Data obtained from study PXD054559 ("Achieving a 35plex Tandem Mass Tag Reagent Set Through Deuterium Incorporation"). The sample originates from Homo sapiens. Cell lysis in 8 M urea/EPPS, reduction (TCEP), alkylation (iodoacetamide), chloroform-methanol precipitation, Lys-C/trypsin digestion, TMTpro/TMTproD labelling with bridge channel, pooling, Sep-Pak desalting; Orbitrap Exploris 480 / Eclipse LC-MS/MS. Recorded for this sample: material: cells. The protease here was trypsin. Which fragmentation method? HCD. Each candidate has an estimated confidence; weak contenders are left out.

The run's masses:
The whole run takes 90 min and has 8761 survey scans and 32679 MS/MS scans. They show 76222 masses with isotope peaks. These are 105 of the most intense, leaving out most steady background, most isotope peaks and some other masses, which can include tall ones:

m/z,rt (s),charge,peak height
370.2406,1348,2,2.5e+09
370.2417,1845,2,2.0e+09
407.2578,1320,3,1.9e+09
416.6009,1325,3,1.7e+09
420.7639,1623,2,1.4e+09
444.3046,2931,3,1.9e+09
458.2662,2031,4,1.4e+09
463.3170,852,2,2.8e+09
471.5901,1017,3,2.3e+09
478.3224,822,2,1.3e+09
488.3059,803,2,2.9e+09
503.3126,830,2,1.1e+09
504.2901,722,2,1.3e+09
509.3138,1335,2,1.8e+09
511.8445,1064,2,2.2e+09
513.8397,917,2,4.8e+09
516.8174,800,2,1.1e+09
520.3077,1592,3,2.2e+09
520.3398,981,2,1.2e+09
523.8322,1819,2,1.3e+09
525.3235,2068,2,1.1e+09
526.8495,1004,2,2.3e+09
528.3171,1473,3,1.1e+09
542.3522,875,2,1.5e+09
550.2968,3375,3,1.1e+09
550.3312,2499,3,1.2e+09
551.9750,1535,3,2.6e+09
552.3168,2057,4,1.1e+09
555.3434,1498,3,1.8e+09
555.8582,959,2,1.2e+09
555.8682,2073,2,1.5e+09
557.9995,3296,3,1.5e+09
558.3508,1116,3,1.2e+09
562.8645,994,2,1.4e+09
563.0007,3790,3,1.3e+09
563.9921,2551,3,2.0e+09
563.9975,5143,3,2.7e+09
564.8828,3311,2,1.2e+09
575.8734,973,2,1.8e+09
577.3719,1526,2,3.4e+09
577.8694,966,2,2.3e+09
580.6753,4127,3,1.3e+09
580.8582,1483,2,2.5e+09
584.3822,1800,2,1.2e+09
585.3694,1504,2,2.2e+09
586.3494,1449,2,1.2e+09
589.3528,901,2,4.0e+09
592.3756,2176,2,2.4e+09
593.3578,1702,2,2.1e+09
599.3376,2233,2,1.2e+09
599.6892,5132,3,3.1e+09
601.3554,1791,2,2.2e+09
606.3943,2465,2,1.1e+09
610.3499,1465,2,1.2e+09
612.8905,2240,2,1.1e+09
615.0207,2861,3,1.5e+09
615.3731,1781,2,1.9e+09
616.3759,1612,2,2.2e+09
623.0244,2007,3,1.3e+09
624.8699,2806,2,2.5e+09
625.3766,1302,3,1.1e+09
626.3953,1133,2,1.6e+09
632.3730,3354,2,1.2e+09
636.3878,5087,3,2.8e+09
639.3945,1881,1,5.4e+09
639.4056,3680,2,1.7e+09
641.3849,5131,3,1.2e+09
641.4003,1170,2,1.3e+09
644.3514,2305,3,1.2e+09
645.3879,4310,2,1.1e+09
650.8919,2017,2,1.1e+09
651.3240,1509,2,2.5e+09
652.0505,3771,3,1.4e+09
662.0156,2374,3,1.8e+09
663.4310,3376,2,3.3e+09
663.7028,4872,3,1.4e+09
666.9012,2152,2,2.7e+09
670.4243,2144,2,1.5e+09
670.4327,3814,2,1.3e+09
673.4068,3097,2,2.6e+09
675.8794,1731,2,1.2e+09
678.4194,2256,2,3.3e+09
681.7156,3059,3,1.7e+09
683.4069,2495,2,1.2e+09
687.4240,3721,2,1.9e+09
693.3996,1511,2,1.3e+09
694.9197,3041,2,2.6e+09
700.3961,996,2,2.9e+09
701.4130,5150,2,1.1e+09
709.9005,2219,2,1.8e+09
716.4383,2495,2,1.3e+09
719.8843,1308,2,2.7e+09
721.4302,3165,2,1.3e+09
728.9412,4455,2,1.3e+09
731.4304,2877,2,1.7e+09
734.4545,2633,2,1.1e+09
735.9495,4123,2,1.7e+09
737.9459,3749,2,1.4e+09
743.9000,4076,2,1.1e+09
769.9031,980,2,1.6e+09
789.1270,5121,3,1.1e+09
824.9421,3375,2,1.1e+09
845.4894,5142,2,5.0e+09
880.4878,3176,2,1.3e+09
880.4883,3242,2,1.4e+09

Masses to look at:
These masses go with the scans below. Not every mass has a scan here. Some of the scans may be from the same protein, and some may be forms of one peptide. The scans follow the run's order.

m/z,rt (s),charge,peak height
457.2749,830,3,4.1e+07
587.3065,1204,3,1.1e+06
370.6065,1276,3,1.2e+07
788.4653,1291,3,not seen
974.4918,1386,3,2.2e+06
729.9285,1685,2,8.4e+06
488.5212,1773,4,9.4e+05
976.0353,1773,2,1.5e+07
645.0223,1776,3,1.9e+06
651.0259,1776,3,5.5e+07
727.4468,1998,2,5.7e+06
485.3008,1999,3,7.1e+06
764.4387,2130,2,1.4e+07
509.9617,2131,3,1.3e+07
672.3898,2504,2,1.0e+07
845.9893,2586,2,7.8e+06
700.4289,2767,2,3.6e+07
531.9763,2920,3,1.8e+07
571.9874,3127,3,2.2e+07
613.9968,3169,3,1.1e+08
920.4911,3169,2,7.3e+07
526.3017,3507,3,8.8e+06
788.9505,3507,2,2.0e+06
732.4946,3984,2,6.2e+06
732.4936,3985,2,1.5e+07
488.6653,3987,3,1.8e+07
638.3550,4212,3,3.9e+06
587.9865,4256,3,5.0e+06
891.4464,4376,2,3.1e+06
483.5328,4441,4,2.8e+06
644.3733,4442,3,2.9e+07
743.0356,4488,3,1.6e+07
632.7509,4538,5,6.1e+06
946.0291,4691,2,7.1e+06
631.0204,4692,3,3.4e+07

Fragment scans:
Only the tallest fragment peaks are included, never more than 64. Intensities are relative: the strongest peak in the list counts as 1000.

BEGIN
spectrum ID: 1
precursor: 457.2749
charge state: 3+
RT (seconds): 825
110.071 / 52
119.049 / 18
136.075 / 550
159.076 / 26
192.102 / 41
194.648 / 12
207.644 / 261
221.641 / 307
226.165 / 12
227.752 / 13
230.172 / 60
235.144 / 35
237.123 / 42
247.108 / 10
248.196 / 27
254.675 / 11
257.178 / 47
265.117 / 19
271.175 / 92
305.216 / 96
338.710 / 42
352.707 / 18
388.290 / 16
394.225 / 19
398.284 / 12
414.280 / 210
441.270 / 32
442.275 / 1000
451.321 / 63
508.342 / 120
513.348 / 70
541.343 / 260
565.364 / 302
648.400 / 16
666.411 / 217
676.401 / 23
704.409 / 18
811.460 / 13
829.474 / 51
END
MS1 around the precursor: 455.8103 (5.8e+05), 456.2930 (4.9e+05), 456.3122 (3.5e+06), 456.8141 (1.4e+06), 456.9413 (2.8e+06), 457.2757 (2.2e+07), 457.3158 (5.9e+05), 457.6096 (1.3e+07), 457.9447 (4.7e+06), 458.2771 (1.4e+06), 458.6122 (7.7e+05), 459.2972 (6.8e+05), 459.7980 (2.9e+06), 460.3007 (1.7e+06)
Peak labels: 110.07 [immonium H]; 136.08 [immonium Y]; 159.08 [internal-TG]; 221.64 [b1++]; 226.17 [y1++]; 237.12 [internal-YT-CO]; 247.11 [internal-YT-H2O]; 254.68 [y2++]; 265.12 [internal-YT]; 271.18 [b2++]; 305.22 [tag ion]; 352.71 [b3++]; 394.23 [b4-H2O++]; 414.28 [a1]; 442.28 [b1]; 451.32 [y1]; 508.34 [y2]; 513.35 [a2]; 541.34 [b2]; 565.36 [y3]; 648.40 [y4-H2O]; 666.41 [y4]; 704.41 [b3]; 811.46 [y5-H2O]; 829.47 [y5]
Putative peptide: [TMTpro]-HVYTGGK[TMTpro] [99%]
Protein: Transducin-like enhancer protein 1 (TLE1, Q04724) (or a close relative)

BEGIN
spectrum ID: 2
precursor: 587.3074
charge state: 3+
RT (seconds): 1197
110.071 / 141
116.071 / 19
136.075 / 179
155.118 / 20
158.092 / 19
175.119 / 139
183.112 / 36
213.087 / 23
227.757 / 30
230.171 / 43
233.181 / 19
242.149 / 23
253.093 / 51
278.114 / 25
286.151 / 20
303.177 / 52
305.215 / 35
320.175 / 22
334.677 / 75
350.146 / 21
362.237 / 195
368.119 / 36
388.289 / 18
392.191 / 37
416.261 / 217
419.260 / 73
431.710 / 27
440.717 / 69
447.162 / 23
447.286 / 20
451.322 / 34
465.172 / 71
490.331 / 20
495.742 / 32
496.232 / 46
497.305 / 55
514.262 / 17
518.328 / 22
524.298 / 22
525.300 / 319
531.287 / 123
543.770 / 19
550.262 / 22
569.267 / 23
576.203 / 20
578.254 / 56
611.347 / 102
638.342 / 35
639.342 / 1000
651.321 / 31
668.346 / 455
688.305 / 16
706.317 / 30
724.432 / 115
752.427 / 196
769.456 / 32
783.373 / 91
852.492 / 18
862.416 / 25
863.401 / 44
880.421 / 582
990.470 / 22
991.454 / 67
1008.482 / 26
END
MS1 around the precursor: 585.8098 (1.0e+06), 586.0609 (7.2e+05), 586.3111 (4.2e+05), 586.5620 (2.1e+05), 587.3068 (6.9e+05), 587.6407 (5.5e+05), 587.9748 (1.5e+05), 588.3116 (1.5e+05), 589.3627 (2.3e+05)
Peak labels: 110.07 [immonium H]; 136.08 [immonium Y]; 158.09 [y1-NH3]; 175.12 [y1]; 213.09 [internal-PD]; 242.15 [internal-LQ]; 253.09 [internal-DH]; 278.11 [internal-YN]; 286.15 [y2-NH3]; 303.18 [y2]; 305.22 [tag ion]; 334.68 [y5++]; 350.15 [internal-PDH]; 362.24 [b1]; 368.12 [internal-DHD]; 392.19 [y6++]; 416.26 [y3]; 431.71 [y7-H2O++]; 440.72 [y7++]; 465.17 [internal-PDHD]; 495.74 [y8-H2O++]; 496.23 [y8-NH3++]; 497.31 [a2]; 514.26 [y4-NH3]; 525.30 [b2]; 531.29 [y4]; 578.25 [internal-PDHDI]; 611.35 [a3]; 639.34 [b3]; 651.32 [y5-NH3]; 668.35 [y5]; 706.32 [internal-PDHDIQ]; 724.43 [a4]; 752.43 [b4]; 783.37 [y6]; 862.42 [y7-H2O]; 863.40 [y7-NH3]; 880.42 [y7]; 990.47 [y8-H2O]; 991.45 [y8-NH3]; 1008.48 [y8]
Putative peptide: [TMTpro]-GYNLQPDHDIQR [99%]
Protein: Ral guanine nucleotide dissociation stimulator-like 2 (RGL2, O15211)

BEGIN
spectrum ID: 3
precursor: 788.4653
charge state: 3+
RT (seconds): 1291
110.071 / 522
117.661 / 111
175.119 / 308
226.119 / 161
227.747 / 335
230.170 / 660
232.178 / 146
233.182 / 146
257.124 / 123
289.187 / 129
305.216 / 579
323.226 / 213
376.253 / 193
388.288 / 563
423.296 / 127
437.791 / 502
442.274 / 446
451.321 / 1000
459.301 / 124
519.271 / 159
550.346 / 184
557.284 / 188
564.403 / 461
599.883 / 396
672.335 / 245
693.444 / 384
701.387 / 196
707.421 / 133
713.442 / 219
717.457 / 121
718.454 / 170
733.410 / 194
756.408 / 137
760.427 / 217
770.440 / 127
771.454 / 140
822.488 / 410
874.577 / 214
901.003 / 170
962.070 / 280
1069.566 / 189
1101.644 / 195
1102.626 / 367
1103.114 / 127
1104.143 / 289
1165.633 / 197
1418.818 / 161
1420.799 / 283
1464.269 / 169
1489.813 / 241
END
Peak labels: 110.07 [immonium H]; 305.22 [tag ion]; 437.79 [b2++]; 442.27 [b1]; 451.32 [y1]; 550.35 [b4++]; 564.40 [y2]; 599.88 [b5++]; 693.44 [y3]; 707.42 [b7++]; 771.45 [b8++]; 822.49 [y4]; 874.58 [b2]; 1165.63 [y7]; 1489.81 [y10]
Putative peptide: [TMTpro]-HK[TMTpro]PQVSQQEELK[TMTpro] [99%]
Protein: Ubiquinol-cytochrome c reductase complex assembly factor 6 (UQCC6, Q69YU5)

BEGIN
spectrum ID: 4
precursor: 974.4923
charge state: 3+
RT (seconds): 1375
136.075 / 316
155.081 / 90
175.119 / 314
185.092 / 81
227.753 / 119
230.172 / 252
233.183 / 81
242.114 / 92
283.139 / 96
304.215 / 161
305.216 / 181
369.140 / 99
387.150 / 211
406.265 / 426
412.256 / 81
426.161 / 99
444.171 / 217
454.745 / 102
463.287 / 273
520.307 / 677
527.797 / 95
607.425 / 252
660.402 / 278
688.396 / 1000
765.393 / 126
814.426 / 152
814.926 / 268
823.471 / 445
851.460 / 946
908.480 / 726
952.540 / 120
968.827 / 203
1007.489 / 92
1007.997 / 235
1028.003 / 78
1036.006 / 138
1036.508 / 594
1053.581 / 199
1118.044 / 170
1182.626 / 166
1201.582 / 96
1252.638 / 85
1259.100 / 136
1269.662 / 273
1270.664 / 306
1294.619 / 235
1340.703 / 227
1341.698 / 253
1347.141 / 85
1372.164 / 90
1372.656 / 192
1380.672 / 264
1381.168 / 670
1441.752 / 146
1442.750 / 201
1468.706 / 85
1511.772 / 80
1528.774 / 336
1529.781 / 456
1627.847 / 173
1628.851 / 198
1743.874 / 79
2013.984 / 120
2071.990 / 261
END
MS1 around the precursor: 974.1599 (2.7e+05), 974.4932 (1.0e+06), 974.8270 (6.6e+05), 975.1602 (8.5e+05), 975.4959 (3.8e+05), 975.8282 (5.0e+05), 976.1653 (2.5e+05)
Peak labels: 136.08 [immonium Y]; 155.08 [internal-GP]; 175.12 [y1]; 185.09 [internal-PS]; 242.11 [internal-GPS]; 283.14 [internal-GGPA]; 304.22 [y2++]; 305.22 [tag ion]; 387.15 [internal-PSSD]; 406.27 [b1]; 412.26 [y4++]; 463.29 [b2]; 520.31 [b3]; 607.43 [y2]; 660.40 [a5]; 688.40 [b5]; 814.43 [y12++]; 814.93 [y12++ isotope]; 851.46 [b6]; 908.48 [b7]; 952.54 [y5]; 968.83 [precursor-NH3+++]; 1007.49 [y16++]; 1036.01 [y17++]; 1053.58 [y6]; 1182.63 [y7]; 1201.58 [y20++]; 1252.64 [y8-NH3]; 1269.66 [y8]; 1270.66 [y8 isotope]; 1294.62 [b11]; 1340.70 [y9]; 1341.70 [y9 isotope]; 1441.75 [y10]; 1442.75 [y10 isotope]; 1511.77 [y11-NH3]; 1528.77 [y11]; 1529.78 [y11 isotope]; 1627.85 [y12]; 1628.85 [y12 isotope]; 2013.98 [y16]
Putative peptide: [TMTpro]-TGGPAYGPSSDVSTASETESEK[TMTpro]R [99%]
Protein: RNA-binding protein FXR2 (FXR2, P51116)

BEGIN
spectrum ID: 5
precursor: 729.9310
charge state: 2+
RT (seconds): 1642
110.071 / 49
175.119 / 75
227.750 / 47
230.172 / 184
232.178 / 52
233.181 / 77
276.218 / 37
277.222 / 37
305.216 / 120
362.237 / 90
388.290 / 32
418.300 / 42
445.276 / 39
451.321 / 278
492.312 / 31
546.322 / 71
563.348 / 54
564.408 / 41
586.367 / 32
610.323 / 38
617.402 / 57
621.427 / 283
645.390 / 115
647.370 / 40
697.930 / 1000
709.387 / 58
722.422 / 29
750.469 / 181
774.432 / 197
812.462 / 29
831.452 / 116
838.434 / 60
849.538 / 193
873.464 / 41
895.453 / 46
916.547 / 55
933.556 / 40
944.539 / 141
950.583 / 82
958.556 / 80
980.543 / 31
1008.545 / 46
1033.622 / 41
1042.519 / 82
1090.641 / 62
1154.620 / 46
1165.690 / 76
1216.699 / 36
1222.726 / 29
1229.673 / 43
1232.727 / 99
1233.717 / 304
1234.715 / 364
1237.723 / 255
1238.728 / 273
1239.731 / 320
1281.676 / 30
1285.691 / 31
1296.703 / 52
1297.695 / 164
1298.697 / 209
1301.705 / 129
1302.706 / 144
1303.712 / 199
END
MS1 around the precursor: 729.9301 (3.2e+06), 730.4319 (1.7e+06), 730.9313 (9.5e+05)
Peak labels: 305.22 [tag ion]; 362.24 [b1]; 445.28 [b2-CH4SO]; 451.32 [y1]; 546.32 [b3-CH4SO]; 564.41 [y2]; 610.32 [b3]; 621.43 [y3]; 645.39 [b4-CH4SO]; 697.93 [precursor-CH4SO++]; 709.39 [b4]; 750.47 [y4]; 774.43 [b5-CH4SO]; 831.45 [b6-CH4SO]; 838.43 [b5]; 849.54 [y5]; 895.45 [b6]; 933.56 [y6-NH3]; 944.54 [b7-CH4SO]; 950.58 [y6]; 980.54 [a7]; 1008.55 [b7]; 1033.62 [y7-CH4SO]
Putative peptide: [TMTpro]-GM[Oxidation]TVEGLK[TMTpro] [99%]
Protein: Bifunctional glutamate/proline--tRNA ligase (EPRS1, P07814)

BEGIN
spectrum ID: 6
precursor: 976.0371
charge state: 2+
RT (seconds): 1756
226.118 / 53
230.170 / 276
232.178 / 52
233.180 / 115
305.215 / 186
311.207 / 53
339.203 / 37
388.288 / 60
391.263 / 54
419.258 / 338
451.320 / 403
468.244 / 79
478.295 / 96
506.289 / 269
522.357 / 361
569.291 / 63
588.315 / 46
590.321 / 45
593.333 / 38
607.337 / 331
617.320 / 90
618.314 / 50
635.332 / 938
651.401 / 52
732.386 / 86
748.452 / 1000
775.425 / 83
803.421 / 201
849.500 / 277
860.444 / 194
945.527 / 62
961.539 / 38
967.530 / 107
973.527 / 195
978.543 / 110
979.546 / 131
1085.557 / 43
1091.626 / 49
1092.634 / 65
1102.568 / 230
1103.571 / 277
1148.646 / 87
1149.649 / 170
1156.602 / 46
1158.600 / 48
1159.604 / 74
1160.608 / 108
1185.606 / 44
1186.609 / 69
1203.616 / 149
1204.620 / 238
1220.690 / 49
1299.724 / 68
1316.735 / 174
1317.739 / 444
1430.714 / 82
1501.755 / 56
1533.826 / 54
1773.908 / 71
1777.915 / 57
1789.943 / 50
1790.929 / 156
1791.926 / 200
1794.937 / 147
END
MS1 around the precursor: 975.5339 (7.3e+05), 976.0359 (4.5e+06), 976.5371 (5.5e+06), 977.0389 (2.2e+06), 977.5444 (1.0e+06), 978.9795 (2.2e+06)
Peak labels: 226.12 [internal-PAG]; 305.22 [tag ion]; 339.20 [internal-PAGL]; 391.26 [a1]; 419.26 [b1]; 451.32 [y1]; 468.24 [internal-PAGLE]; 478.30 [a2]; 506.29 [b2]; 522.36 [y2]; 569.29 [internal-PAGLET]; 607.34 [a3]; 617.32 [b3-H2O]; 635.33 [b3]; 651.40 [y3]; 732.39 [b4]; 748.45 [y4]; 775.43 [a5]; 803.42 [b5]; 849.50 [y5]; 860.44 [b6]; 945.53 [a7]; 967.53 [precursor-NH3++]; 973.53 [b7]; 978.54 [y6]; 979.55 [y6 isotope]; 1091.63 [y7]; 1092.63 [y7 isotope]; 1102.57 [b8]; 1103.57 [b8 isotope]; 1148.65 [y8]; 1185.61 [b9-H2O]; 1203.62 [b9]; 1316.74 [y10]
Putative peptide: [TMTpro]-NSEPAGLETPEAK[TMTpro] [99%]
Protein: Bifunctional glutamate/proline--tRNA ligase (EPRS1, P07814)

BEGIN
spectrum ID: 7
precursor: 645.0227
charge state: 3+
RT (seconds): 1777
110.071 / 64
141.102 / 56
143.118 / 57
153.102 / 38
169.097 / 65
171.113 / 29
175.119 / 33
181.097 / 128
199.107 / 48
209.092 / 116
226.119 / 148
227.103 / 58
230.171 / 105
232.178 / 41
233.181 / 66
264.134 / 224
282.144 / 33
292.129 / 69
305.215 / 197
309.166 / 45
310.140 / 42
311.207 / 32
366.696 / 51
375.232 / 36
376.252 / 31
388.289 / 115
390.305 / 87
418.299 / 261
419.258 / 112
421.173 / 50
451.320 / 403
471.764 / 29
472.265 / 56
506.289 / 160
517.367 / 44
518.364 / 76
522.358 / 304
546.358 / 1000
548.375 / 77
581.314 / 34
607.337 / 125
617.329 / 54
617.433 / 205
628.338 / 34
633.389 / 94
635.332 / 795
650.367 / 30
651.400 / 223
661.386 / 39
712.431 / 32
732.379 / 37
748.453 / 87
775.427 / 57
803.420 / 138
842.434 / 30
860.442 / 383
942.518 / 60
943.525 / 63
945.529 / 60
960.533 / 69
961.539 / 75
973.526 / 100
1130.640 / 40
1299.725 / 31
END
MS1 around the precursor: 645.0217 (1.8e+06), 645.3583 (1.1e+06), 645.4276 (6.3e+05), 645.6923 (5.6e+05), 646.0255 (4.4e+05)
Against scan 6, this peptide measures about 18.01 Da lighter. Shared peaks include scan 6's b4, b5, b6, b7, y1, y2, y3 and y4. Shifted by that mass: that scan's y6 to 960.53, y8 to 1130.64.
Peak labels: 141.10 [internal-PA-CO]; 143.12 [internal-GL-CO]; 153.10 [internal-T[Dehydrated]P-CO]; 169.10 [internal-PA]; 171.11 [internal-GL]; 181.10 [internal-T[Dehydrated]P]; 199.11 [internal-EP-CO]; 209.09 [internal-EP-H2O]; 226.12 [internal-PAG]; 227.10 [internal-EP]; 292.13 [internal-ET[Dehydrated]P-H2O]; 305.22 [tag ion]; 310.14 [internal-ET[Dehydrated]P]; 419.26 [b1]; 451.32 [y1]; 471.76 [y6-H2O++]; 506.29 [b2]; 522.36 [y2]; 607.34 [a3]; 633.39 [y3-H2O]; 635.33 [b3]; 651.40 [y3]; 732.38 [b4]; 748.45 [y4]; 775.43 [a5]; 803.42 [b5]; 842.43 [b6-H2O]; 860.44 [b6]; 942.52 [y6-H2O]; 943.53 [y6-H2O isotope]; 945.53 [a7]; 960.53 [y6]; 961.54 [y6 isotope]; 973.53 [b7]; 1130.64 [y8]
Putative peptide: [TMTpro]-NSEPAGLET[Dehydrated]PEAK[TMTpro] [65%] / [TMTpro]-NSEPAGLE[Dehydrated]TPEAK[TMTpro] [25%]
The site of the modification is ambiguous.
Protein: Bifunctional glutamate/proline--tRNA ligase (EPRS1, P07814)

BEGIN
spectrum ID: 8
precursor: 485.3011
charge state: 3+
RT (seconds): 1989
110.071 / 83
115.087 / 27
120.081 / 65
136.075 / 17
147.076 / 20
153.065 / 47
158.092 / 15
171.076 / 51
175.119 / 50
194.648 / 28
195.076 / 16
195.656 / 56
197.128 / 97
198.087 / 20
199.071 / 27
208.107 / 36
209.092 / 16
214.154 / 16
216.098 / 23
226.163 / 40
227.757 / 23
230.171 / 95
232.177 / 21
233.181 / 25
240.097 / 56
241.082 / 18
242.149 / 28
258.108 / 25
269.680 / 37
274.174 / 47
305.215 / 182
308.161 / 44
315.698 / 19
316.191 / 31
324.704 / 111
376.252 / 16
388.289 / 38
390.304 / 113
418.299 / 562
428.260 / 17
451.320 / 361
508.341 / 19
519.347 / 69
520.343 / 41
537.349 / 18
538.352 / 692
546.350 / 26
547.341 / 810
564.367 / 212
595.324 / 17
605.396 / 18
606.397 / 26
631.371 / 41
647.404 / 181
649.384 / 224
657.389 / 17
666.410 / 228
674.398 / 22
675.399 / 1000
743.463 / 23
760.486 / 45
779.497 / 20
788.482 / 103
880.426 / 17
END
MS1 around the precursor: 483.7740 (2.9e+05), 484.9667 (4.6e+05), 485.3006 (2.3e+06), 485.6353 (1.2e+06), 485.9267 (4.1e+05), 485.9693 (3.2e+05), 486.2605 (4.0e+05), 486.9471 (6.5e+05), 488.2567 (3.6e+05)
Peak labels: 198.09 [internal-QS-H2O]; 214.15 [internal-QI-CO]; 216.10 [internal-QS]; 226.16 [y1++]; 240.10 [internal-EQ-H2O]; 242.15 [internal-QI]; 258.11 [internal-EQ]; 269.68 [y2++]; 305.22 [tag ion]; 324.70 [y3-H2O++]; 390.30 [a1]; 418.30 [b1]; 451.32 [y1]; 519.35 [a2]; 520.34 [y2-H2O]; 538.35 [y2]; 547.34 [b2]; 647.40 [a3]; 649.38 [y3-NH3]; 657.39 [b3-H2O]; 666.41 [y3]; 675.40 [b3]; 760.49 [a4]; 779.50 [y4]; 788.48 [b4]
Putative peptide: [TMTpro]-LEQIQSK[TMTpro] [95%]
Protein: Activating transcription factor 7-interacting protein 1 (ATF7IP, Q6VMQ6)

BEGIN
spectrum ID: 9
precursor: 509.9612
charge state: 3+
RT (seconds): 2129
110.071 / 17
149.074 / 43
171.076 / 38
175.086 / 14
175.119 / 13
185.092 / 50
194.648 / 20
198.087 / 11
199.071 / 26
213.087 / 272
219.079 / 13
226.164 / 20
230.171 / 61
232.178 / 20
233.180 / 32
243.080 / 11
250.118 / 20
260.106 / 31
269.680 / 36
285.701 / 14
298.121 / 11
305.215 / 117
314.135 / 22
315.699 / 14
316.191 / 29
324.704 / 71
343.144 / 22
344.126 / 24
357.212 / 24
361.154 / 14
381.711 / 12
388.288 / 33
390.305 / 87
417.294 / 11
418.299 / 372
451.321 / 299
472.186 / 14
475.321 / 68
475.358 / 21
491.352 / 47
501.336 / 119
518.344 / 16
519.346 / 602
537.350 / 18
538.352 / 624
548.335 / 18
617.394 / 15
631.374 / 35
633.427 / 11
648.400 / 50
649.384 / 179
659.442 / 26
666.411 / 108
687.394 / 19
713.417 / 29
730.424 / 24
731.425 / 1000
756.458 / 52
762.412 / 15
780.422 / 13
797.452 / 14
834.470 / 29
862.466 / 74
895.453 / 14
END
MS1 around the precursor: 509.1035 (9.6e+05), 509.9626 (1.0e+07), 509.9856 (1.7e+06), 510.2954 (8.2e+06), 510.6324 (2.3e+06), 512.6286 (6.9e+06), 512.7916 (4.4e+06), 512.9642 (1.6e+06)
Peak labels: 185.09 [internal-PD-CO]; 213.09 [internal-PD]; 226.16 [y1++]; 260.11 [internal-MQ]; 269.68 [y2++]; 305.22 [tag ion]; 314.14 [internal-TPD]; 324.70 [y3-H2O++]; 344.13 [internal-PDM]; 390.31 [a1]; 418.30 [b1]; 451.32 [y1]; 472.19 [internal-PDMQ]; 491.35 [a2]; 501.34 [b2-H2O]; 519.35 [b2]; 538.35 [y2]; 648.40 [y3-H2O]; 649.38 [y3-NH3]; 666.41 [y3]; 713.42 [b4-H2O]; 731.43 [b4]; 780.42 [y4-NH3]; 797.45 [y4]; 834.47 [a5]; 862.47 [b5]; 895.45 [y5-NH3]
Putative peptide: [TMTpro]-LTPDMQSK[TMTpro] [99%]
Protein: VIP36-like protein (LMAN2L, Q9H0V9)

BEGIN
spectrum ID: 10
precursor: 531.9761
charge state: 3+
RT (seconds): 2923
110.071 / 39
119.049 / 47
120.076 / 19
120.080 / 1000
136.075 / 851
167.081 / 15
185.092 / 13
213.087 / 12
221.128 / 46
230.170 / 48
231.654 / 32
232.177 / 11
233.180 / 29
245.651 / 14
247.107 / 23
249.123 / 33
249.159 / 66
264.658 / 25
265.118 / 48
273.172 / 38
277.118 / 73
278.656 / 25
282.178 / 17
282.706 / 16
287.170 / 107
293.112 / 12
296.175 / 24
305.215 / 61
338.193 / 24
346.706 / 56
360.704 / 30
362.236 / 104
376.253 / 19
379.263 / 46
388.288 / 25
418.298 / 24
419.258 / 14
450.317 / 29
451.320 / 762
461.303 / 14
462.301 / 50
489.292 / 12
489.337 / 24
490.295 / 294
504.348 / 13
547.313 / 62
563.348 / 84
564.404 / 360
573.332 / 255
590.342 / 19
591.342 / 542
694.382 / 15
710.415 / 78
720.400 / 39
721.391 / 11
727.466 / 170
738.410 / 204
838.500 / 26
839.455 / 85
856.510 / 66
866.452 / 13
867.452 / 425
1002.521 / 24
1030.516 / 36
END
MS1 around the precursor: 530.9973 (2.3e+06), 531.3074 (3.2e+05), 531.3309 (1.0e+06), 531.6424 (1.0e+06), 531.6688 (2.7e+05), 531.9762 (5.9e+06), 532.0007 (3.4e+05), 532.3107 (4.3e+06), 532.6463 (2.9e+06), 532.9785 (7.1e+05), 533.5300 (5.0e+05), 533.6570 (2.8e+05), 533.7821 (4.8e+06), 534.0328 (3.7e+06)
Peak labels: 120.08 [immonium F]; 136.08 [immonium Y]; 221.13 [internal-TF-CO]; 249.12 [internal-TF]; 265.12 [internal-EY-CO]; 277.12 [internal-FE]; 282.71 [y2++]; 293.11 [internal-EY]; 305.22 [tag ion]; 362.24 [b1]; 451.32 [y1]; 462.30 [a2]; 490.30 [b2]; 563.35 [a3]; 564.40 [y2]; 573.33 [b3-H2O]; 591.34 [b3]; 710.42 [a4]; 720.40 [b4-H2O]; 727.47 [y3]; 738.41 [b4]; 838.50 [y4-H2O]; 839.46 [a5]; 856.51 [y4]; 867.45 [b5]; 1002.52 [a6]; 1030.52 [b6]
Putative peptide: [TMTpro]-GQTFEYLK[TMTpro] [99%]
Protein: VIP36-like protein (LMAN2L, Q9H0V9)

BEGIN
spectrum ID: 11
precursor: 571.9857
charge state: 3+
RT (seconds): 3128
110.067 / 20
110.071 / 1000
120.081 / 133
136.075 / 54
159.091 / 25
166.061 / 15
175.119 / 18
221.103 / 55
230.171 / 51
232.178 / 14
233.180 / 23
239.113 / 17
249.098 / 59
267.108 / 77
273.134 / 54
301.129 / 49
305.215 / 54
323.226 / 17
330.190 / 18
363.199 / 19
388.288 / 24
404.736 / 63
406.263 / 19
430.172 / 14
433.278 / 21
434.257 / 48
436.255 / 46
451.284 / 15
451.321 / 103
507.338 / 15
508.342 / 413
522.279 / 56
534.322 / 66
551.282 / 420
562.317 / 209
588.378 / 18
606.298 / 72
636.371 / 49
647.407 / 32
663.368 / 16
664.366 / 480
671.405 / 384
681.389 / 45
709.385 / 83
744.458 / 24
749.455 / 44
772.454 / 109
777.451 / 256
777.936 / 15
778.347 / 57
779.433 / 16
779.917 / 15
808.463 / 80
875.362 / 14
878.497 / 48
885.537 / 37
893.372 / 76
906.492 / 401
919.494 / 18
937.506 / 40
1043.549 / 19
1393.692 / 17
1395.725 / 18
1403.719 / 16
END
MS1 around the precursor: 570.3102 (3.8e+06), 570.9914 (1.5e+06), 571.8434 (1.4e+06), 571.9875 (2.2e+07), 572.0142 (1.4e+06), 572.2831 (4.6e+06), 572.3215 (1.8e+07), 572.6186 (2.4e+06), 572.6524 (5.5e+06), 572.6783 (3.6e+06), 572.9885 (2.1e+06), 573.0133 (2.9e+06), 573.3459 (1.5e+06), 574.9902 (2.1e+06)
Peak labels: 110.07 [immonium H]; 136.08 [immonium Y]; 239.11 [internal-EH-CO]; 249.10 [internal-EH-H2O]; 267.11 [internal-EH]; 273.13 [internal-HY-CO]; 301.13 [internal-HY]; 305.22 [tag ion]; 404.74 [y4++]; 430.17 [internal-EHY]; 436.26 [b1]; 451.32 [y1]; 508.34 [y2]; 522.28 [b6++]; 551.28 [b2]; 636.37 [a3]; 664.37 [b3]; 671.41 [y3]; 749.46 [a4]; 777.45 [b4]; 808.46 [y4]; 878.50 [a5]; 906.49 [b5]; 919.49 [y5-H2O]; 937.51 [y5]; 1043.55 [b6]
Putative peptide: [TMTpro]-MDLIEHYGK[TMTpro] [99%]
Protein: GPN-loop GTPase 2 (GPN2, Q9H9Y4)

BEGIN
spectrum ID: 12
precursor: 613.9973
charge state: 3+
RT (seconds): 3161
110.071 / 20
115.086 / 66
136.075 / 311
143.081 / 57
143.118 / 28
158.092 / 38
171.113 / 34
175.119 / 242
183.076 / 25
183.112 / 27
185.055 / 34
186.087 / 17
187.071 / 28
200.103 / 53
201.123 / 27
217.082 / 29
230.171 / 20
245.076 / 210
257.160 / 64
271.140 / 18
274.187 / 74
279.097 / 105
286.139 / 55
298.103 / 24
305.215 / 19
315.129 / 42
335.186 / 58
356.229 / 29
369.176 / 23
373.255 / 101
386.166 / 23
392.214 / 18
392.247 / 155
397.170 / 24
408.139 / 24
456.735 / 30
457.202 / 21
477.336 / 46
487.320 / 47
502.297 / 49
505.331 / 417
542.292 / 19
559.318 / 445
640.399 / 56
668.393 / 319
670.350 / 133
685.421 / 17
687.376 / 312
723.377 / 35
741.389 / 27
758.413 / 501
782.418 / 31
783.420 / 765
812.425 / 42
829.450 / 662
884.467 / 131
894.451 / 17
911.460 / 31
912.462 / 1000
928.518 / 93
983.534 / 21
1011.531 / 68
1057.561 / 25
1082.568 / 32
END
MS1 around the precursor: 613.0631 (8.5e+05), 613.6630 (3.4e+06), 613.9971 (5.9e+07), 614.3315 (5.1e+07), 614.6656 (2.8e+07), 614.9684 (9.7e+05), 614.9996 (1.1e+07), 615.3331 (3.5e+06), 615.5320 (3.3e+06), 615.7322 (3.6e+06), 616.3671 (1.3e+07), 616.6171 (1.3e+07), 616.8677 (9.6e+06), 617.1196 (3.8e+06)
Peak labels: 115.09 [internal-AA-CO]; 136.08 [immonium Y]; 143.08 [internal-AA]; 143.12 [internal-VA-CO]; 158.09 [y1-NH3]; 171.11 [internal-VA]; 175.12 [y1]; 186.09 [internal-QG]; 187.07 [internal-GE]; 200.10 [internal-AQ]; 217.08 [internal-DE-CO]; 245.08 [internal-DE]; 257.16 [y2-NH3]; 271.14 [internal-AAQ]; 274.19 [y2]; 279.10 [internal-YD]; 286.14 [internal-GEV]; 305.22 [tag ion]; 315.13 [internal-QGE]; 335.19 [y6-H2O++]; 356.23 [y3-NH3]; 373.26 [y3]; 386.17 [internal-AQGE]; 392.25 [b1]; 408.14 [internal-YDE]; 477.34 [a2]; 487.32 [b2-H2O]; 502.30 [y4]; 505.33 [b2]; 542.29 [y5-NH3]; 559.32 [y5]; 640.40 [a3]; 668.39 [b3]; 670.35 [y6-NH3]; 687.38 [y6]; 741.39 [y7-NH3]; 758.41 [y7]; 783.42 [b4]; 812.43 [y8-NH3]; 829.45 [y8]; 884.47 [a5]; 894.45 [b5-H2O]; 912.46 [b5]; 928.52 [y9]; 983.53 [a6]; 1011.53 [b6]; 1057.56 [y10]; 1082.57 [b7]
Putative peptide: [TMTpro]-SLYDEVAAQGEVVR [99%]
Protein: Bifunctional glutamate/proline--tRNA ligase (EPRS1, P07814)

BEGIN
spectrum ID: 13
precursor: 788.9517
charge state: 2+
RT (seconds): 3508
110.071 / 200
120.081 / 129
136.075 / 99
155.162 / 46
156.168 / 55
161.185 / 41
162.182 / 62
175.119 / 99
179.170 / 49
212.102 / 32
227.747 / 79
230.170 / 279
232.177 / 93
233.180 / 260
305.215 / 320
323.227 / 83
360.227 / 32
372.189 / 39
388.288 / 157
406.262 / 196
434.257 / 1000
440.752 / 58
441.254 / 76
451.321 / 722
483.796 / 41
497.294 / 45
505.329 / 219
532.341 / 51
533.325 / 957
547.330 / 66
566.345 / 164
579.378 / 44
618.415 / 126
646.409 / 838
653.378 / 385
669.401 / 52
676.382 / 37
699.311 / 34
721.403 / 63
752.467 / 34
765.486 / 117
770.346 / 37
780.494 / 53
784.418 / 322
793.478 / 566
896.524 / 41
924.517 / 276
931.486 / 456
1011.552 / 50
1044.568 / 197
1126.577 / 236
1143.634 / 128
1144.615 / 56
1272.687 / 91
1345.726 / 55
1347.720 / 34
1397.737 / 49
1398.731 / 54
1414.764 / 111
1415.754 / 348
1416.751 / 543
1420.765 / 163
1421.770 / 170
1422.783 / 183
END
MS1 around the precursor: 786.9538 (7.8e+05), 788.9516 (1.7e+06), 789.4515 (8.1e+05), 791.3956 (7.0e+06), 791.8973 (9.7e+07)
Peak labels: 120.08 [immonium F]; 305.22 [tag ion]; 360.23 [internal-VIF]; 406.26 [a1]; 434.26 [b1]; 451.32 [y1]; 505.33 [a2]; 533.33 [b2]; 566.35 [y2]; 618.42 [a3]; 646.41 [b3]; 653.38 [y3]; 765.49 [a4]; 784.42 [y4]; 793.48 [b4]; 896.52 [a5]; 924.52 [b5]; 931.49 [y5]; 1011.55 [b6]; 1044.57 [y6]; 1126.58 [b7]; 1143.63 [y7]
Putative peptide: [TMTpro]-EVIFMSDK[TMTpro] [99%]
Protein: Deoxycytidylate deaminase (DCTD, P32321)

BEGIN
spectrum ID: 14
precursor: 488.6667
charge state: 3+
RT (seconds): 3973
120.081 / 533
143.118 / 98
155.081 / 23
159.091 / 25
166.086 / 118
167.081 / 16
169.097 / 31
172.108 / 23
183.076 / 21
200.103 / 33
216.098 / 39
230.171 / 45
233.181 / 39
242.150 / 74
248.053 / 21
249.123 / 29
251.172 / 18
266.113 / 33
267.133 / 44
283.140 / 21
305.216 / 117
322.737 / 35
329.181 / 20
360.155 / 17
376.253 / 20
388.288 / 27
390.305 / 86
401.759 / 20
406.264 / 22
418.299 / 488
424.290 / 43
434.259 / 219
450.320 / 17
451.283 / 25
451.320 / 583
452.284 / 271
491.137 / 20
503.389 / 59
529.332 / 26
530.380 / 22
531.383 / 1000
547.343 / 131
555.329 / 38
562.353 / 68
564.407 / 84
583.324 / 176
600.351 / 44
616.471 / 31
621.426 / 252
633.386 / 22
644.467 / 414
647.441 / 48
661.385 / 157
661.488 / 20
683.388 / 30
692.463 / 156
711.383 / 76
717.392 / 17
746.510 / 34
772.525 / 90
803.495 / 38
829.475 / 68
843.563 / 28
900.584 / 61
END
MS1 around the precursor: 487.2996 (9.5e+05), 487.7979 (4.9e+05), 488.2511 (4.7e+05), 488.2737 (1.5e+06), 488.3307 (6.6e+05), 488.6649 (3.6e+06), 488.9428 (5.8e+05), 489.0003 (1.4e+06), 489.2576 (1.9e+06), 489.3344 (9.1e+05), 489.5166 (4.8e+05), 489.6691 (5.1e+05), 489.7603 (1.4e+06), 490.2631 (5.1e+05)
Peak labels: 172.11 [internal-QA-CO]; 200.10 [internal-QA]; 242.15 [internal-IQ]; 305.22 [tag ion]; 390.31 [a1]; 418.30 [b1]; 451.32 [y1]; 503.39 [a2]; 531.38 [b2]; 564.41 [y2]; 616.47 [a3]; 621.43 [y3]; 644.47 [b3]; 692.46 [y4]; 772.53 [b4]; 803.50 [y5-NH3]; 843.56 [b5]; 900.58 [b6]
Putative peptide: [TMTpro]-LIIQAGIK[TMTpro] [99%]
Protein: Deoxycytidylate deaminase (DCTD, P32321)

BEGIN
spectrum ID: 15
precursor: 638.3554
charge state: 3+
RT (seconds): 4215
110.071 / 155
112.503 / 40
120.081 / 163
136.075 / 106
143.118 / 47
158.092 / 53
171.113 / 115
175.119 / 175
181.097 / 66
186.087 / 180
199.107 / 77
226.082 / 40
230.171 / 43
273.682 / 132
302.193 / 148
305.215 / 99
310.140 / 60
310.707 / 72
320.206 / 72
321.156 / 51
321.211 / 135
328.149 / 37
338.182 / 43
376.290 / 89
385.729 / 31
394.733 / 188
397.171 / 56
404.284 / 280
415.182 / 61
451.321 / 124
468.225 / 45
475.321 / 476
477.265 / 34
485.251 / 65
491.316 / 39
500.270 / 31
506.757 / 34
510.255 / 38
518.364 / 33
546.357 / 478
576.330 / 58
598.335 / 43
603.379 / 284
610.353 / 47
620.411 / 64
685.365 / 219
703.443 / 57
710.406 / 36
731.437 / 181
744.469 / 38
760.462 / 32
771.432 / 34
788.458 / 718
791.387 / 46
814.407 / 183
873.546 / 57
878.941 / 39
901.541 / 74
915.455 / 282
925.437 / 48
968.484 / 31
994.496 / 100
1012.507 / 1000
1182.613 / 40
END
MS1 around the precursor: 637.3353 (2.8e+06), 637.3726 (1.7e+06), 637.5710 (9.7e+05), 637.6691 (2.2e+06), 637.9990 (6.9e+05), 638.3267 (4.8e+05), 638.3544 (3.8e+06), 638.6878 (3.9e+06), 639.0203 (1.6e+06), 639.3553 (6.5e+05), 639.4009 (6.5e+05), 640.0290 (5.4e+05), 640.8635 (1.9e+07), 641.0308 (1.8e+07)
Peak labels: 120.08 [immonium F]; 136.08 [immonium Y]; 143.12 [internal-GL-CO]; 158.09 [y1-NH3]; 171.11 [internal-GL]; 175.12 [y1]; 181.10 [internal-PT-H2O]; 186.09 [internal-GQ]; 199.11 [internal-PT]; 305.22 [tag ion]; 310.14 [internal-PTE-H2O]; 321.16 [y2-NH3]; 328.15 [internal-PTE]; 338.18 [y2]; 376.29 [a1]; 404.28 [b1]; 415.18 [internal-PTES]; 468.23 [y3-NH3]; 475.32 [b2]; 485.25 [y3]; 506.76 [y8++]; 518.36 [a3]; 546.36 [b3]; 598.34 [y4]; 603.38 [b4]; 685.37 [y5]; 703.44 [a5]; 731.44 [b5]; 760.46 [a6]; 771.43 [b6-NH3]; 788.46 [b6]; 814.41 [y6]; 873.55 [a7]; 901.54 [b7]; 915.46 [y7]; 994.50 [y8-H2O]; 1012.51 [y8]; 1182.61 [y10]
Putative peptide: [TMTpro]-VAAGQGLPTESLFYR [99%]
Protein: Probable methyltransferase-like protein 25 (METTL25, Q8N6Q8)

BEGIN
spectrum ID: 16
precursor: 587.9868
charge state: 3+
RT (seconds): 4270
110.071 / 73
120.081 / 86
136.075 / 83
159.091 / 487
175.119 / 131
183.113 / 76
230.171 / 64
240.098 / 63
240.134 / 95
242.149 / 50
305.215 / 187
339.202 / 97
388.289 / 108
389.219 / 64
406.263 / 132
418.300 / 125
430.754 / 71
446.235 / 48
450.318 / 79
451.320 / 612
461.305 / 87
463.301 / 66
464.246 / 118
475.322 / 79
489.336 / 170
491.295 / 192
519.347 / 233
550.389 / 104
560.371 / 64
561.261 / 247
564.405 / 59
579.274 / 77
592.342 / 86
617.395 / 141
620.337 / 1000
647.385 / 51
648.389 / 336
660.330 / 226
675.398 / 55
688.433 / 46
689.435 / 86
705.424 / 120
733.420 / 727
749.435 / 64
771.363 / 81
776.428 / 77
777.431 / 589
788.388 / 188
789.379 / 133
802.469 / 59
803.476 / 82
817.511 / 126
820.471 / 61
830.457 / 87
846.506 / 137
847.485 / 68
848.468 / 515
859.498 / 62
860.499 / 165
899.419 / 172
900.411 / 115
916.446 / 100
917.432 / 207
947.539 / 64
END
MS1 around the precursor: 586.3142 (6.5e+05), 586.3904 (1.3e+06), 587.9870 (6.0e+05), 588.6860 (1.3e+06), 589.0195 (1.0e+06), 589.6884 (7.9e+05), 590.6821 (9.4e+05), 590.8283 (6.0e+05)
Peak labels: 159.09 [immonium W]; 175.12 [y1]; 242.15 [internal-LQ]; 305.22 [tag ion]; 446.24 [y4-H2O]; 463.30 [a1]; 464.25 [y4]; 491.30 [b1]; 561.26 [y5]; 592.34 [a2]; 620.34 [b2]; 660.33 [y6]; 705.42 [a3]; 733.42 [b3]; 771.36 [y7-NH3]; 788.39 [y7]; 846.51 [b4]; 899.42 [y8-NH3]; 916.45 [y8]
Putative peptide: [TMTpro]-WELLQQVD[Dehydrated]TSTR [35%] / [TMTpro]-WELLQQVDT[Dehydrated]STR [20%] / [TMTpro]-WELLQQVDTST[Dehydrated]R [20%] / [TMTpro]-WELLQQVDTS[Dehydrated]TR [10%] / other [15%]
The site of the modification is ambiguous.
Protein: Keratin, type II cytoskeletal 1 (KRT1, P04264) (or a close relative), a common contaminant

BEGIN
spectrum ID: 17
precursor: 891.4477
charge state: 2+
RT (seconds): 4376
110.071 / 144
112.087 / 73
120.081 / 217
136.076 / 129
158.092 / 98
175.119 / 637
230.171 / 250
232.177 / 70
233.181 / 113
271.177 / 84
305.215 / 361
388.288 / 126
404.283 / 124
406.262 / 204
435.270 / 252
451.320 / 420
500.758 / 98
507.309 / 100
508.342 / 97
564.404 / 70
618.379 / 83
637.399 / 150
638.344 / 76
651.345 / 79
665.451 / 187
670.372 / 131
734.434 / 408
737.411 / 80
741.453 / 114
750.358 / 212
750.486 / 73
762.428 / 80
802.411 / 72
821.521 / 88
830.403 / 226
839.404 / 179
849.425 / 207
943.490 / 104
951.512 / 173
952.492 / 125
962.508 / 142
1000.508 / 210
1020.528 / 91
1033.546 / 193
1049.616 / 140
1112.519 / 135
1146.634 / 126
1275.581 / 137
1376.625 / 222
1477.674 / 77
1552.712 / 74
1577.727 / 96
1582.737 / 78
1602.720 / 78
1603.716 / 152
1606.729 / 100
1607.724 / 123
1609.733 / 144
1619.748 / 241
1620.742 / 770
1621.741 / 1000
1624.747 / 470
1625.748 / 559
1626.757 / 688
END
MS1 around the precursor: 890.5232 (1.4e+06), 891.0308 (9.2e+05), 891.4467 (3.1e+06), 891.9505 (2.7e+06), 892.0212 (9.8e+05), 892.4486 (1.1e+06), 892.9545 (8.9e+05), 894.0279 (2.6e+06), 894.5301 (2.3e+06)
Peak labels: 112.09 [immonium R-NH3]; 120.08 [immonium F]; 136.08 [immonium Y]; 158.09 [y1-NH3]; 175.12 [y1]; 271.18 [y2-NH3]; 305.22 [tag ion]; 406.26 [b1]; 435.27 [y3]; 507.31 [b2]; 651.35 [y5]; 670.37 [b3]; 802.41 [a4]; 830.40 [b4]; 839.40 [y7]; 943.49 [b5]; 952.49 [y8]; 1000.51 [b6]; 1112.52 [y9]; 1275.58 [y10]; 1376.63 [y11]
Putative peptide: [TMTpro]-TTYC[Carbamidomethyl]LGMSEFLR [99%]
Protein: GPN-loop GTPase 2 (GPN2, Q9H9Y4)

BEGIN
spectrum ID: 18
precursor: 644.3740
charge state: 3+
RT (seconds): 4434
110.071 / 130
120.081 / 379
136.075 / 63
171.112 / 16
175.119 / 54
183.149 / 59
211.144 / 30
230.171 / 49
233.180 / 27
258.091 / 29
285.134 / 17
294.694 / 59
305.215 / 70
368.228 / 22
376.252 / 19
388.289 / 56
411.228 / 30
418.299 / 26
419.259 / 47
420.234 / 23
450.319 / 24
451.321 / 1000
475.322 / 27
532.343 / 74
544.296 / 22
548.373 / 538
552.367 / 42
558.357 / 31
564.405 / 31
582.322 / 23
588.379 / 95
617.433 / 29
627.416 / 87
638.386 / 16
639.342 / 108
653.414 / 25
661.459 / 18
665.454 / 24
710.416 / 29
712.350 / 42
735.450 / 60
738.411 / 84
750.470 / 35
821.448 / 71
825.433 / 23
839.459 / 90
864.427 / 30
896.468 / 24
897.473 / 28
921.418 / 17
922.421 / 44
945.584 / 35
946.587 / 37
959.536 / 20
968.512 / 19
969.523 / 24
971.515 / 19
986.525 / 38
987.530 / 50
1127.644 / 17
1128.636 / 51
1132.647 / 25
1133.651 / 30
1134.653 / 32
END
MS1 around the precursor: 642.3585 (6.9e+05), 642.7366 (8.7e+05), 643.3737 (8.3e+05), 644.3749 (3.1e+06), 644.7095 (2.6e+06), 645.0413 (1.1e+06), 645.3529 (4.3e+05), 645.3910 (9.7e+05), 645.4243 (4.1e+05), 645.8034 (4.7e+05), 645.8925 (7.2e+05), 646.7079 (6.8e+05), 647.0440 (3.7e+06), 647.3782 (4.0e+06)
Peak labels: 110.07 [immonium H]; 120.08 [immonium F]; 136.08 [immonium Y]; 183.15 [internal-PI-CO]; 211.14 [internal-PI]; 285.13 [internal-FH]; 294.69 [y2++]; 305.22 [tag ion]; 368.23 [y3++]; 419.26 [b1]; 451.32 [y1]; 582.32 [b2]; 588.38 [y2]; 639.34 [b3]; 710.42 [a4]; 735.45 [y3]; 738.41 [b4]; 821.45 [b5-H2O]; 839.46 [b5]; 945.58 [y5]; 946.59 [y5 isotope]; 968.51 [b6-H2O]; 986.53 [b6]
Putative peptide: [TMTpro]-NYGVTFPIFHK[TMTpro] [99%]
Protein: Probable glutathione peroxidase 8 (GPX8, Q8TED1)

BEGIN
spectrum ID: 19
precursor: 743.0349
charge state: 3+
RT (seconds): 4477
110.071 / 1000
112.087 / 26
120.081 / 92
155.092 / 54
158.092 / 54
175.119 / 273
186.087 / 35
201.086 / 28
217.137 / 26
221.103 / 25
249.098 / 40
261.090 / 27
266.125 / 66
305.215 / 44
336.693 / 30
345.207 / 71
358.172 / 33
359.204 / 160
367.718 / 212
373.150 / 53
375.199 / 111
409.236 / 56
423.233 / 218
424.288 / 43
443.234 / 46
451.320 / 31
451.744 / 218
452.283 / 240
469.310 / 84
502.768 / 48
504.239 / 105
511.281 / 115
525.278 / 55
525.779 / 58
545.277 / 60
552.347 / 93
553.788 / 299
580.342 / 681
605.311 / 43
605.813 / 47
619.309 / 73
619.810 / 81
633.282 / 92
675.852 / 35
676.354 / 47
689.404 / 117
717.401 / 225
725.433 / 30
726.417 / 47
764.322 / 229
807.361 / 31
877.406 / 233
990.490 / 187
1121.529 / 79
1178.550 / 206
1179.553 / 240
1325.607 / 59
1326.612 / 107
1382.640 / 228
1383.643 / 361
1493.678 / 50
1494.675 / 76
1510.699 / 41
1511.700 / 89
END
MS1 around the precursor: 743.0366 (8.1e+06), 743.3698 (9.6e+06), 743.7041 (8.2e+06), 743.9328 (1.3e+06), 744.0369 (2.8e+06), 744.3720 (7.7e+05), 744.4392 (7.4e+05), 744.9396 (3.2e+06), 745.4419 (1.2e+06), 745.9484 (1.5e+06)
Peak labels: 110.07 [immonium H]; 112.09 [immonium R-NH3]; 120.08 [immonium F]; 158.09 [y1-NH3]; 175.12 [y1]; 186.09 [internal-QG]; 201.09 [internal-EA]; 261.09 [internal-ME]; 266.13 [internal-QH]; 305.22 [tag ion]; 358.17 [y3-NH3]; 359.20 [b3++]; 375.20 [y3]; 423.23 [b4++]; 424.29 [a1]; 443.23 [b5-NH3++]; 451.74 [b5++]; 452.28 [b1]; 504.24 [y4]; 525.28 [b6++]; 525.78 [b6++ isotope]; 545.28 [b7-NH3++]; 552.35 [a2]; 553.79 [b7++]; 580.34 [b2]; 619.31 [b8++]; 619.81 [b8++ isotope]; 633.28 [y5]; 675.85 [b9++]; 676.35 [b9++ isotope]; 689.40 [a3]; 717.40 [b3]; 764.32 [y6]; 877.41 [y7]; 990.49 [y8]; 1121.53 [y9]; 1178.55 [y10]; 1179.55 [y10 isotope]; 1325.61 [y11]; 1382.64 [y12]; 1383.64 [y12 isotope]; 1493.68 [y13-NH3]; 1494.68 [y13-NH3 isotope]; 1510.70 [y13]
Putative peptide: [TMTpro]-FQHQGFGMLLMEEAER [99%]
Protein: Elongator complex protein 3 (ELP3, Q9H9T3)

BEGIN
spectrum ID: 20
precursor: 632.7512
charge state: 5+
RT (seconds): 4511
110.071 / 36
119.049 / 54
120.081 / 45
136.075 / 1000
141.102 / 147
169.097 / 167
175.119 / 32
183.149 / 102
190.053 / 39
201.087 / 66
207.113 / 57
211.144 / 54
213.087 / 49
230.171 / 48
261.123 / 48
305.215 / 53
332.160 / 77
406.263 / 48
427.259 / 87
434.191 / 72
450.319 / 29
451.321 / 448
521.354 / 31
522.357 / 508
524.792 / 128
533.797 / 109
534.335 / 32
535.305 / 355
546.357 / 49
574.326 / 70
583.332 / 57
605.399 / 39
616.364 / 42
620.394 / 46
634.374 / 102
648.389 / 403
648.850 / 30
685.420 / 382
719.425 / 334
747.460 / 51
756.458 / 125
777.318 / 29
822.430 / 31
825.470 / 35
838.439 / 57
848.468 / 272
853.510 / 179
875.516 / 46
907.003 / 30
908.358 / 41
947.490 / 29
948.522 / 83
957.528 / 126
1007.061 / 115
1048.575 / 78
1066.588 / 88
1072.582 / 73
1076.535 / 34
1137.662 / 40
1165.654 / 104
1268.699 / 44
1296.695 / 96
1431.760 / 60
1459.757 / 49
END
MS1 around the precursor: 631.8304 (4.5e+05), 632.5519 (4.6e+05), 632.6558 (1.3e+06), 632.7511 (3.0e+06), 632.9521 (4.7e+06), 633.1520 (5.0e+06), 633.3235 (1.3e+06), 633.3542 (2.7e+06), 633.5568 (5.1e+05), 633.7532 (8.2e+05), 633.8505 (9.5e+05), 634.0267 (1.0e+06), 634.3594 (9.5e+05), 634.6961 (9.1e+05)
Peak labels: 136.08 [immonium Y]; 141.10 [internal-PA-CO]; 169.10 [internal-PA]; 183.15 [internal-PI-CO]; 201.09 [internal-AE]; 211.14 [internal-PI]; 261.12 [internal-YP]; 305.22 [tag ion]; 332.16 [internal-YPA]; 406.26 [b1]; 427.26 [y5++]; 451.32 [y1]; 522.36 [y2]; 535.31 [b2]; 620.39 [a3]; 648.39 [b3]; 685.42 [y3]; 719.43 [b4]; 756.46 [y4]; 848.47 [b5]; 853.51 [y5]; 907.00 [b14++]; 948.52 [b15-H2O++]; 957.53 [b15++]; 1007.06 [b16++]; 1072.58 [b17++]; 1459.76 [y10-NH3]
Putative peptide: [TMTpro]-TELAEPIAIRPTSETVMYPAYAK[TMTpro] [99%]
Protein: Bifunctional glutamate/proline--tRNA ligase (EPRS1, P07814)

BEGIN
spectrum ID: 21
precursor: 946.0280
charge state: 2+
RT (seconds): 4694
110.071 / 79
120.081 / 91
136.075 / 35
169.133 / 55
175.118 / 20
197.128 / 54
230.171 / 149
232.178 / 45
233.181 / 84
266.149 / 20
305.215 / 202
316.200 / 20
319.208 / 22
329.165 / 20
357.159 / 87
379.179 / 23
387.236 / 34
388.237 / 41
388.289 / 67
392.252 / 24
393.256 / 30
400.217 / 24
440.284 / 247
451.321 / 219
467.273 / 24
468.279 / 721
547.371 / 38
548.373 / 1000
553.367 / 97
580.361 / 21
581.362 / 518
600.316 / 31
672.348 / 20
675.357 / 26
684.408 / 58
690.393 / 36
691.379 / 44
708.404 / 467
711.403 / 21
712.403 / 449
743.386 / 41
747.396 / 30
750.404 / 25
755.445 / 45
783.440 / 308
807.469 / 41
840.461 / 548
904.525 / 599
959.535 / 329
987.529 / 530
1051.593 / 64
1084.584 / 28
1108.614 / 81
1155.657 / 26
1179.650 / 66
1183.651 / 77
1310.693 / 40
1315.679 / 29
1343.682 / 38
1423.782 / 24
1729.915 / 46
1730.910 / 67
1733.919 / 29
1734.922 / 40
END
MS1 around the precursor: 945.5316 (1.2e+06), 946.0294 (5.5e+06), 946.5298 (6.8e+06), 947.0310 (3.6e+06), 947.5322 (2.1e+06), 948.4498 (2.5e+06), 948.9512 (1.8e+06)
Peak labels: 120.08 [immonium F]; 136.08 [immonium Y]; 169.13 [internal-PV-CO]; 197.13 [internal-PV]; 305.22 [tag ion]; 357.16 [internal-PVC[Carbamidomethyl]]; 440.28 [a1]; 451.32 [y1]; 468.28 [b1]; 548.37 [y2]; 553.37 [a2]; 581.36 [b2]; 684.41 [a3]; 690.39 [y3-H2O]; 691.38 [y3-NH3]; 708.40 [y3]; 712.40 [b3]; 755.45 [a4]; 783.44 [b4]; 807.47 [y4]; 840.46 [b5]; 904.53 [y5]; 959.54 [a6]; 987.53 [b6]; 1051.59 [y6]; 1084.58 [b7]; 1108.61 [y7]; 1155.66 [a8]; 1179.65 [y8]; 1183.65 [b8]; 1310.69 [y9]; 1315.68 [a9]; 1343.68 [b9]; 1423.78 [y10]
Putative peptide: [TMTpro]-YIMAGFPVC[Carbamidomethyl]PK[TMTpro] [99%]
Protein: 2',5'-phosphodiesterase 12 (PDE12, Q6L8Q7)

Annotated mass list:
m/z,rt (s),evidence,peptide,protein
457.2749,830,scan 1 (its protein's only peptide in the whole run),[TMTpro]-HVYTGGK[TMTpro],TLE1 (or a close relative) (rests on one peptide)
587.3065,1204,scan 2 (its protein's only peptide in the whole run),[TMTpro]-GYNLQPDHDIQR,RGL2 (rests on one peptide)
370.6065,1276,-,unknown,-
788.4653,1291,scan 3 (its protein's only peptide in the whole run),[TMTpro]-HK[TMTpro]PQVSQQEELK[TMTpro],UQCC6 (rests on one peptide)
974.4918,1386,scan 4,[TMTpro]-TGGPAYGPSSDVSTASETESEK[TMTpro]R,FXR2
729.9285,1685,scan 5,[TMTpro]-GM[Oxidation]TVEGLK[TMTpro],EPRS1
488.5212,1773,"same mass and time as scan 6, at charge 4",[TMTpro]-NSEPAGLETPEAK[TMTpro],EPRS1
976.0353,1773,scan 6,[TMTpro]-NSEPAGLETPEAK[TMTpro],EPRS1
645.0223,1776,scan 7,[TMTpro]-NSEPAGLET[Dehydrated]PEAK[TMTpro] (site uncertain),EPRS1
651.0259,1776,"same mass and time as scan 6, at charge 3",[TMTpro]-NSEPAGLETPEAK[TMTpro],EPRS1
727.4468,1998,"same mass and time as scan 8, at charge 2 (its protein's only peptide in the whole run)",[TMTpro]-LEQIQSK[TMTpro],ATF7IP (rests on one peptide)
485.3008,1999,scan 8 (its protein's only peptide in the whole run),[TMTpro]-LEQIQSK[TMTpro],ATF7IP (rests on one peptide)
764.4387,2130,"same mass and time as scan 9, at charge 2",[TMTpro]-LTPDMQSK[TMTpro],LMAN2L
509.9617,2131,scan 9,[TMTpro]-LTPDMQSK[TMTpro],LMAN2L
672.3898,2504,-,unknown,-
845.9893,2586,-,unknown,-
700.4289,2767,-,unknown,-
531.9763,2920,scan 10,[TMTpro]-GQTFEYLK[TMTpro],LMAN2L
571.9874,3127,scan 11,[TMTpro]-MDLIEHYGK[TMTpro],GPN2
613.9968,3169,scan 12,[TMTpro]-SLYDEVAAQGEVVR,EPRS1
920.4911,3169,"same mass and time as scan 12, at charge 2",[TMTpro]-SLYDEVAAQGEVVR,EPRS1
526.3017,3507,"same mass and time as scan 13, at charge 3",[TMTpro]-EVIFMSDK[TMTpro],DCTD
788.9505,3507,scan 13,[TMTpro]-EVIFMSDK[TMTpro],DCTD
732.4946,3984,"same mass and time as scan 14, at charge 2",[TMTpro]-LIIQAGIK[TMTpro],DCTD
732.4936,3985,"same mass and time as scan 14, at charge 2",[TMTpro]-LIIQAGIK[TMTpro],DCTD
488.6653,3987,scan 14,[TMTpro]-LIIQAGIK[TMTpro],DCTD
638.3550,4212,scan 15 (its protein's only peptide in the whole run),[TMTpro]-VAAGQGLPTESLFYR,METTL25 (rests on one peptide)
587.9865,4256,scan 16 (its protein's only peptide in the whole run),[TMTpro]-WELLQQVD[Dehydrated]TSTR (site uncertain),"KRT1 (or a close relative), a contaminant (rests on one peptide)"
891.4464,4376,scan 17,[TMTpro]-TTYC[Carbamidomethyl]LGMSEFLR,GPN2
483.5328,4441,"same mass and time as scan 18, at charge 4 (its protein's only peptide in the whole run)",[TMTpro]-NYGVTFPIFHK[TMTpro],GPX8 (rests on one peptide)
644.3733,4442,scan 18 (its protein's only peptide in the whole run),[TMTpro]-NYGVTFPIFHK[TMTpro],GPX8 (rests on one peptide)
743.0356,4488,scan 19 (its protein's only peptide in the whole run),[TMTpro]-FQHQGFGMLLMEEAER,ELP3 (rests on one peptide)
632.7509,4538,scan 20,[TMTpro]-TELAEPIAIRPTSETVMYPAYAK[TMTpro],EPRS1
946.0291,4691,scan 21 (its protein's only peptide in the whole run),[TMTpro]-YIMAGFPVC[Carbamidomethyl]PK[TMTpro],PDE12 (rests on one peptide)
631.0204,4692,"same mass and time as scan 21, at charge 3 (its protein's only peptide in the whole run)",[TMTpro]-YIMAGFPVC[Carbamidomethyl]PK[TMTpro],PDE12 (rests on one peptide)

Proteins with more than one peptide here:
- Scans 5, 6, 7, 12 and 20: 4 peptides of Bifunctional glutamate/proline--tRNA ligase (EPRS1, P07814). These scans cover residues 465-472, 825-838, 890-902 and 1110-1132 of its 1512 residues.
- Scans 9 and 10: 2 peptides of VIP36-like protein (LMAN2L, Q9H0V9). These scans cover residues 45-52 and 87-94 of its 348 residues.
- Scans 11 and 17: 2 peptides of GPN-loop GTPase 2 (GPN2, Q9H9Y4). These scans cover residues 23-34 and 180-188 of its 310 residues.
- Scans 13 and 14: 2 peptides of Deoxycytidylate deaminase (DCTD, P32321). These scans cover residues 116-131 of its 178 residues.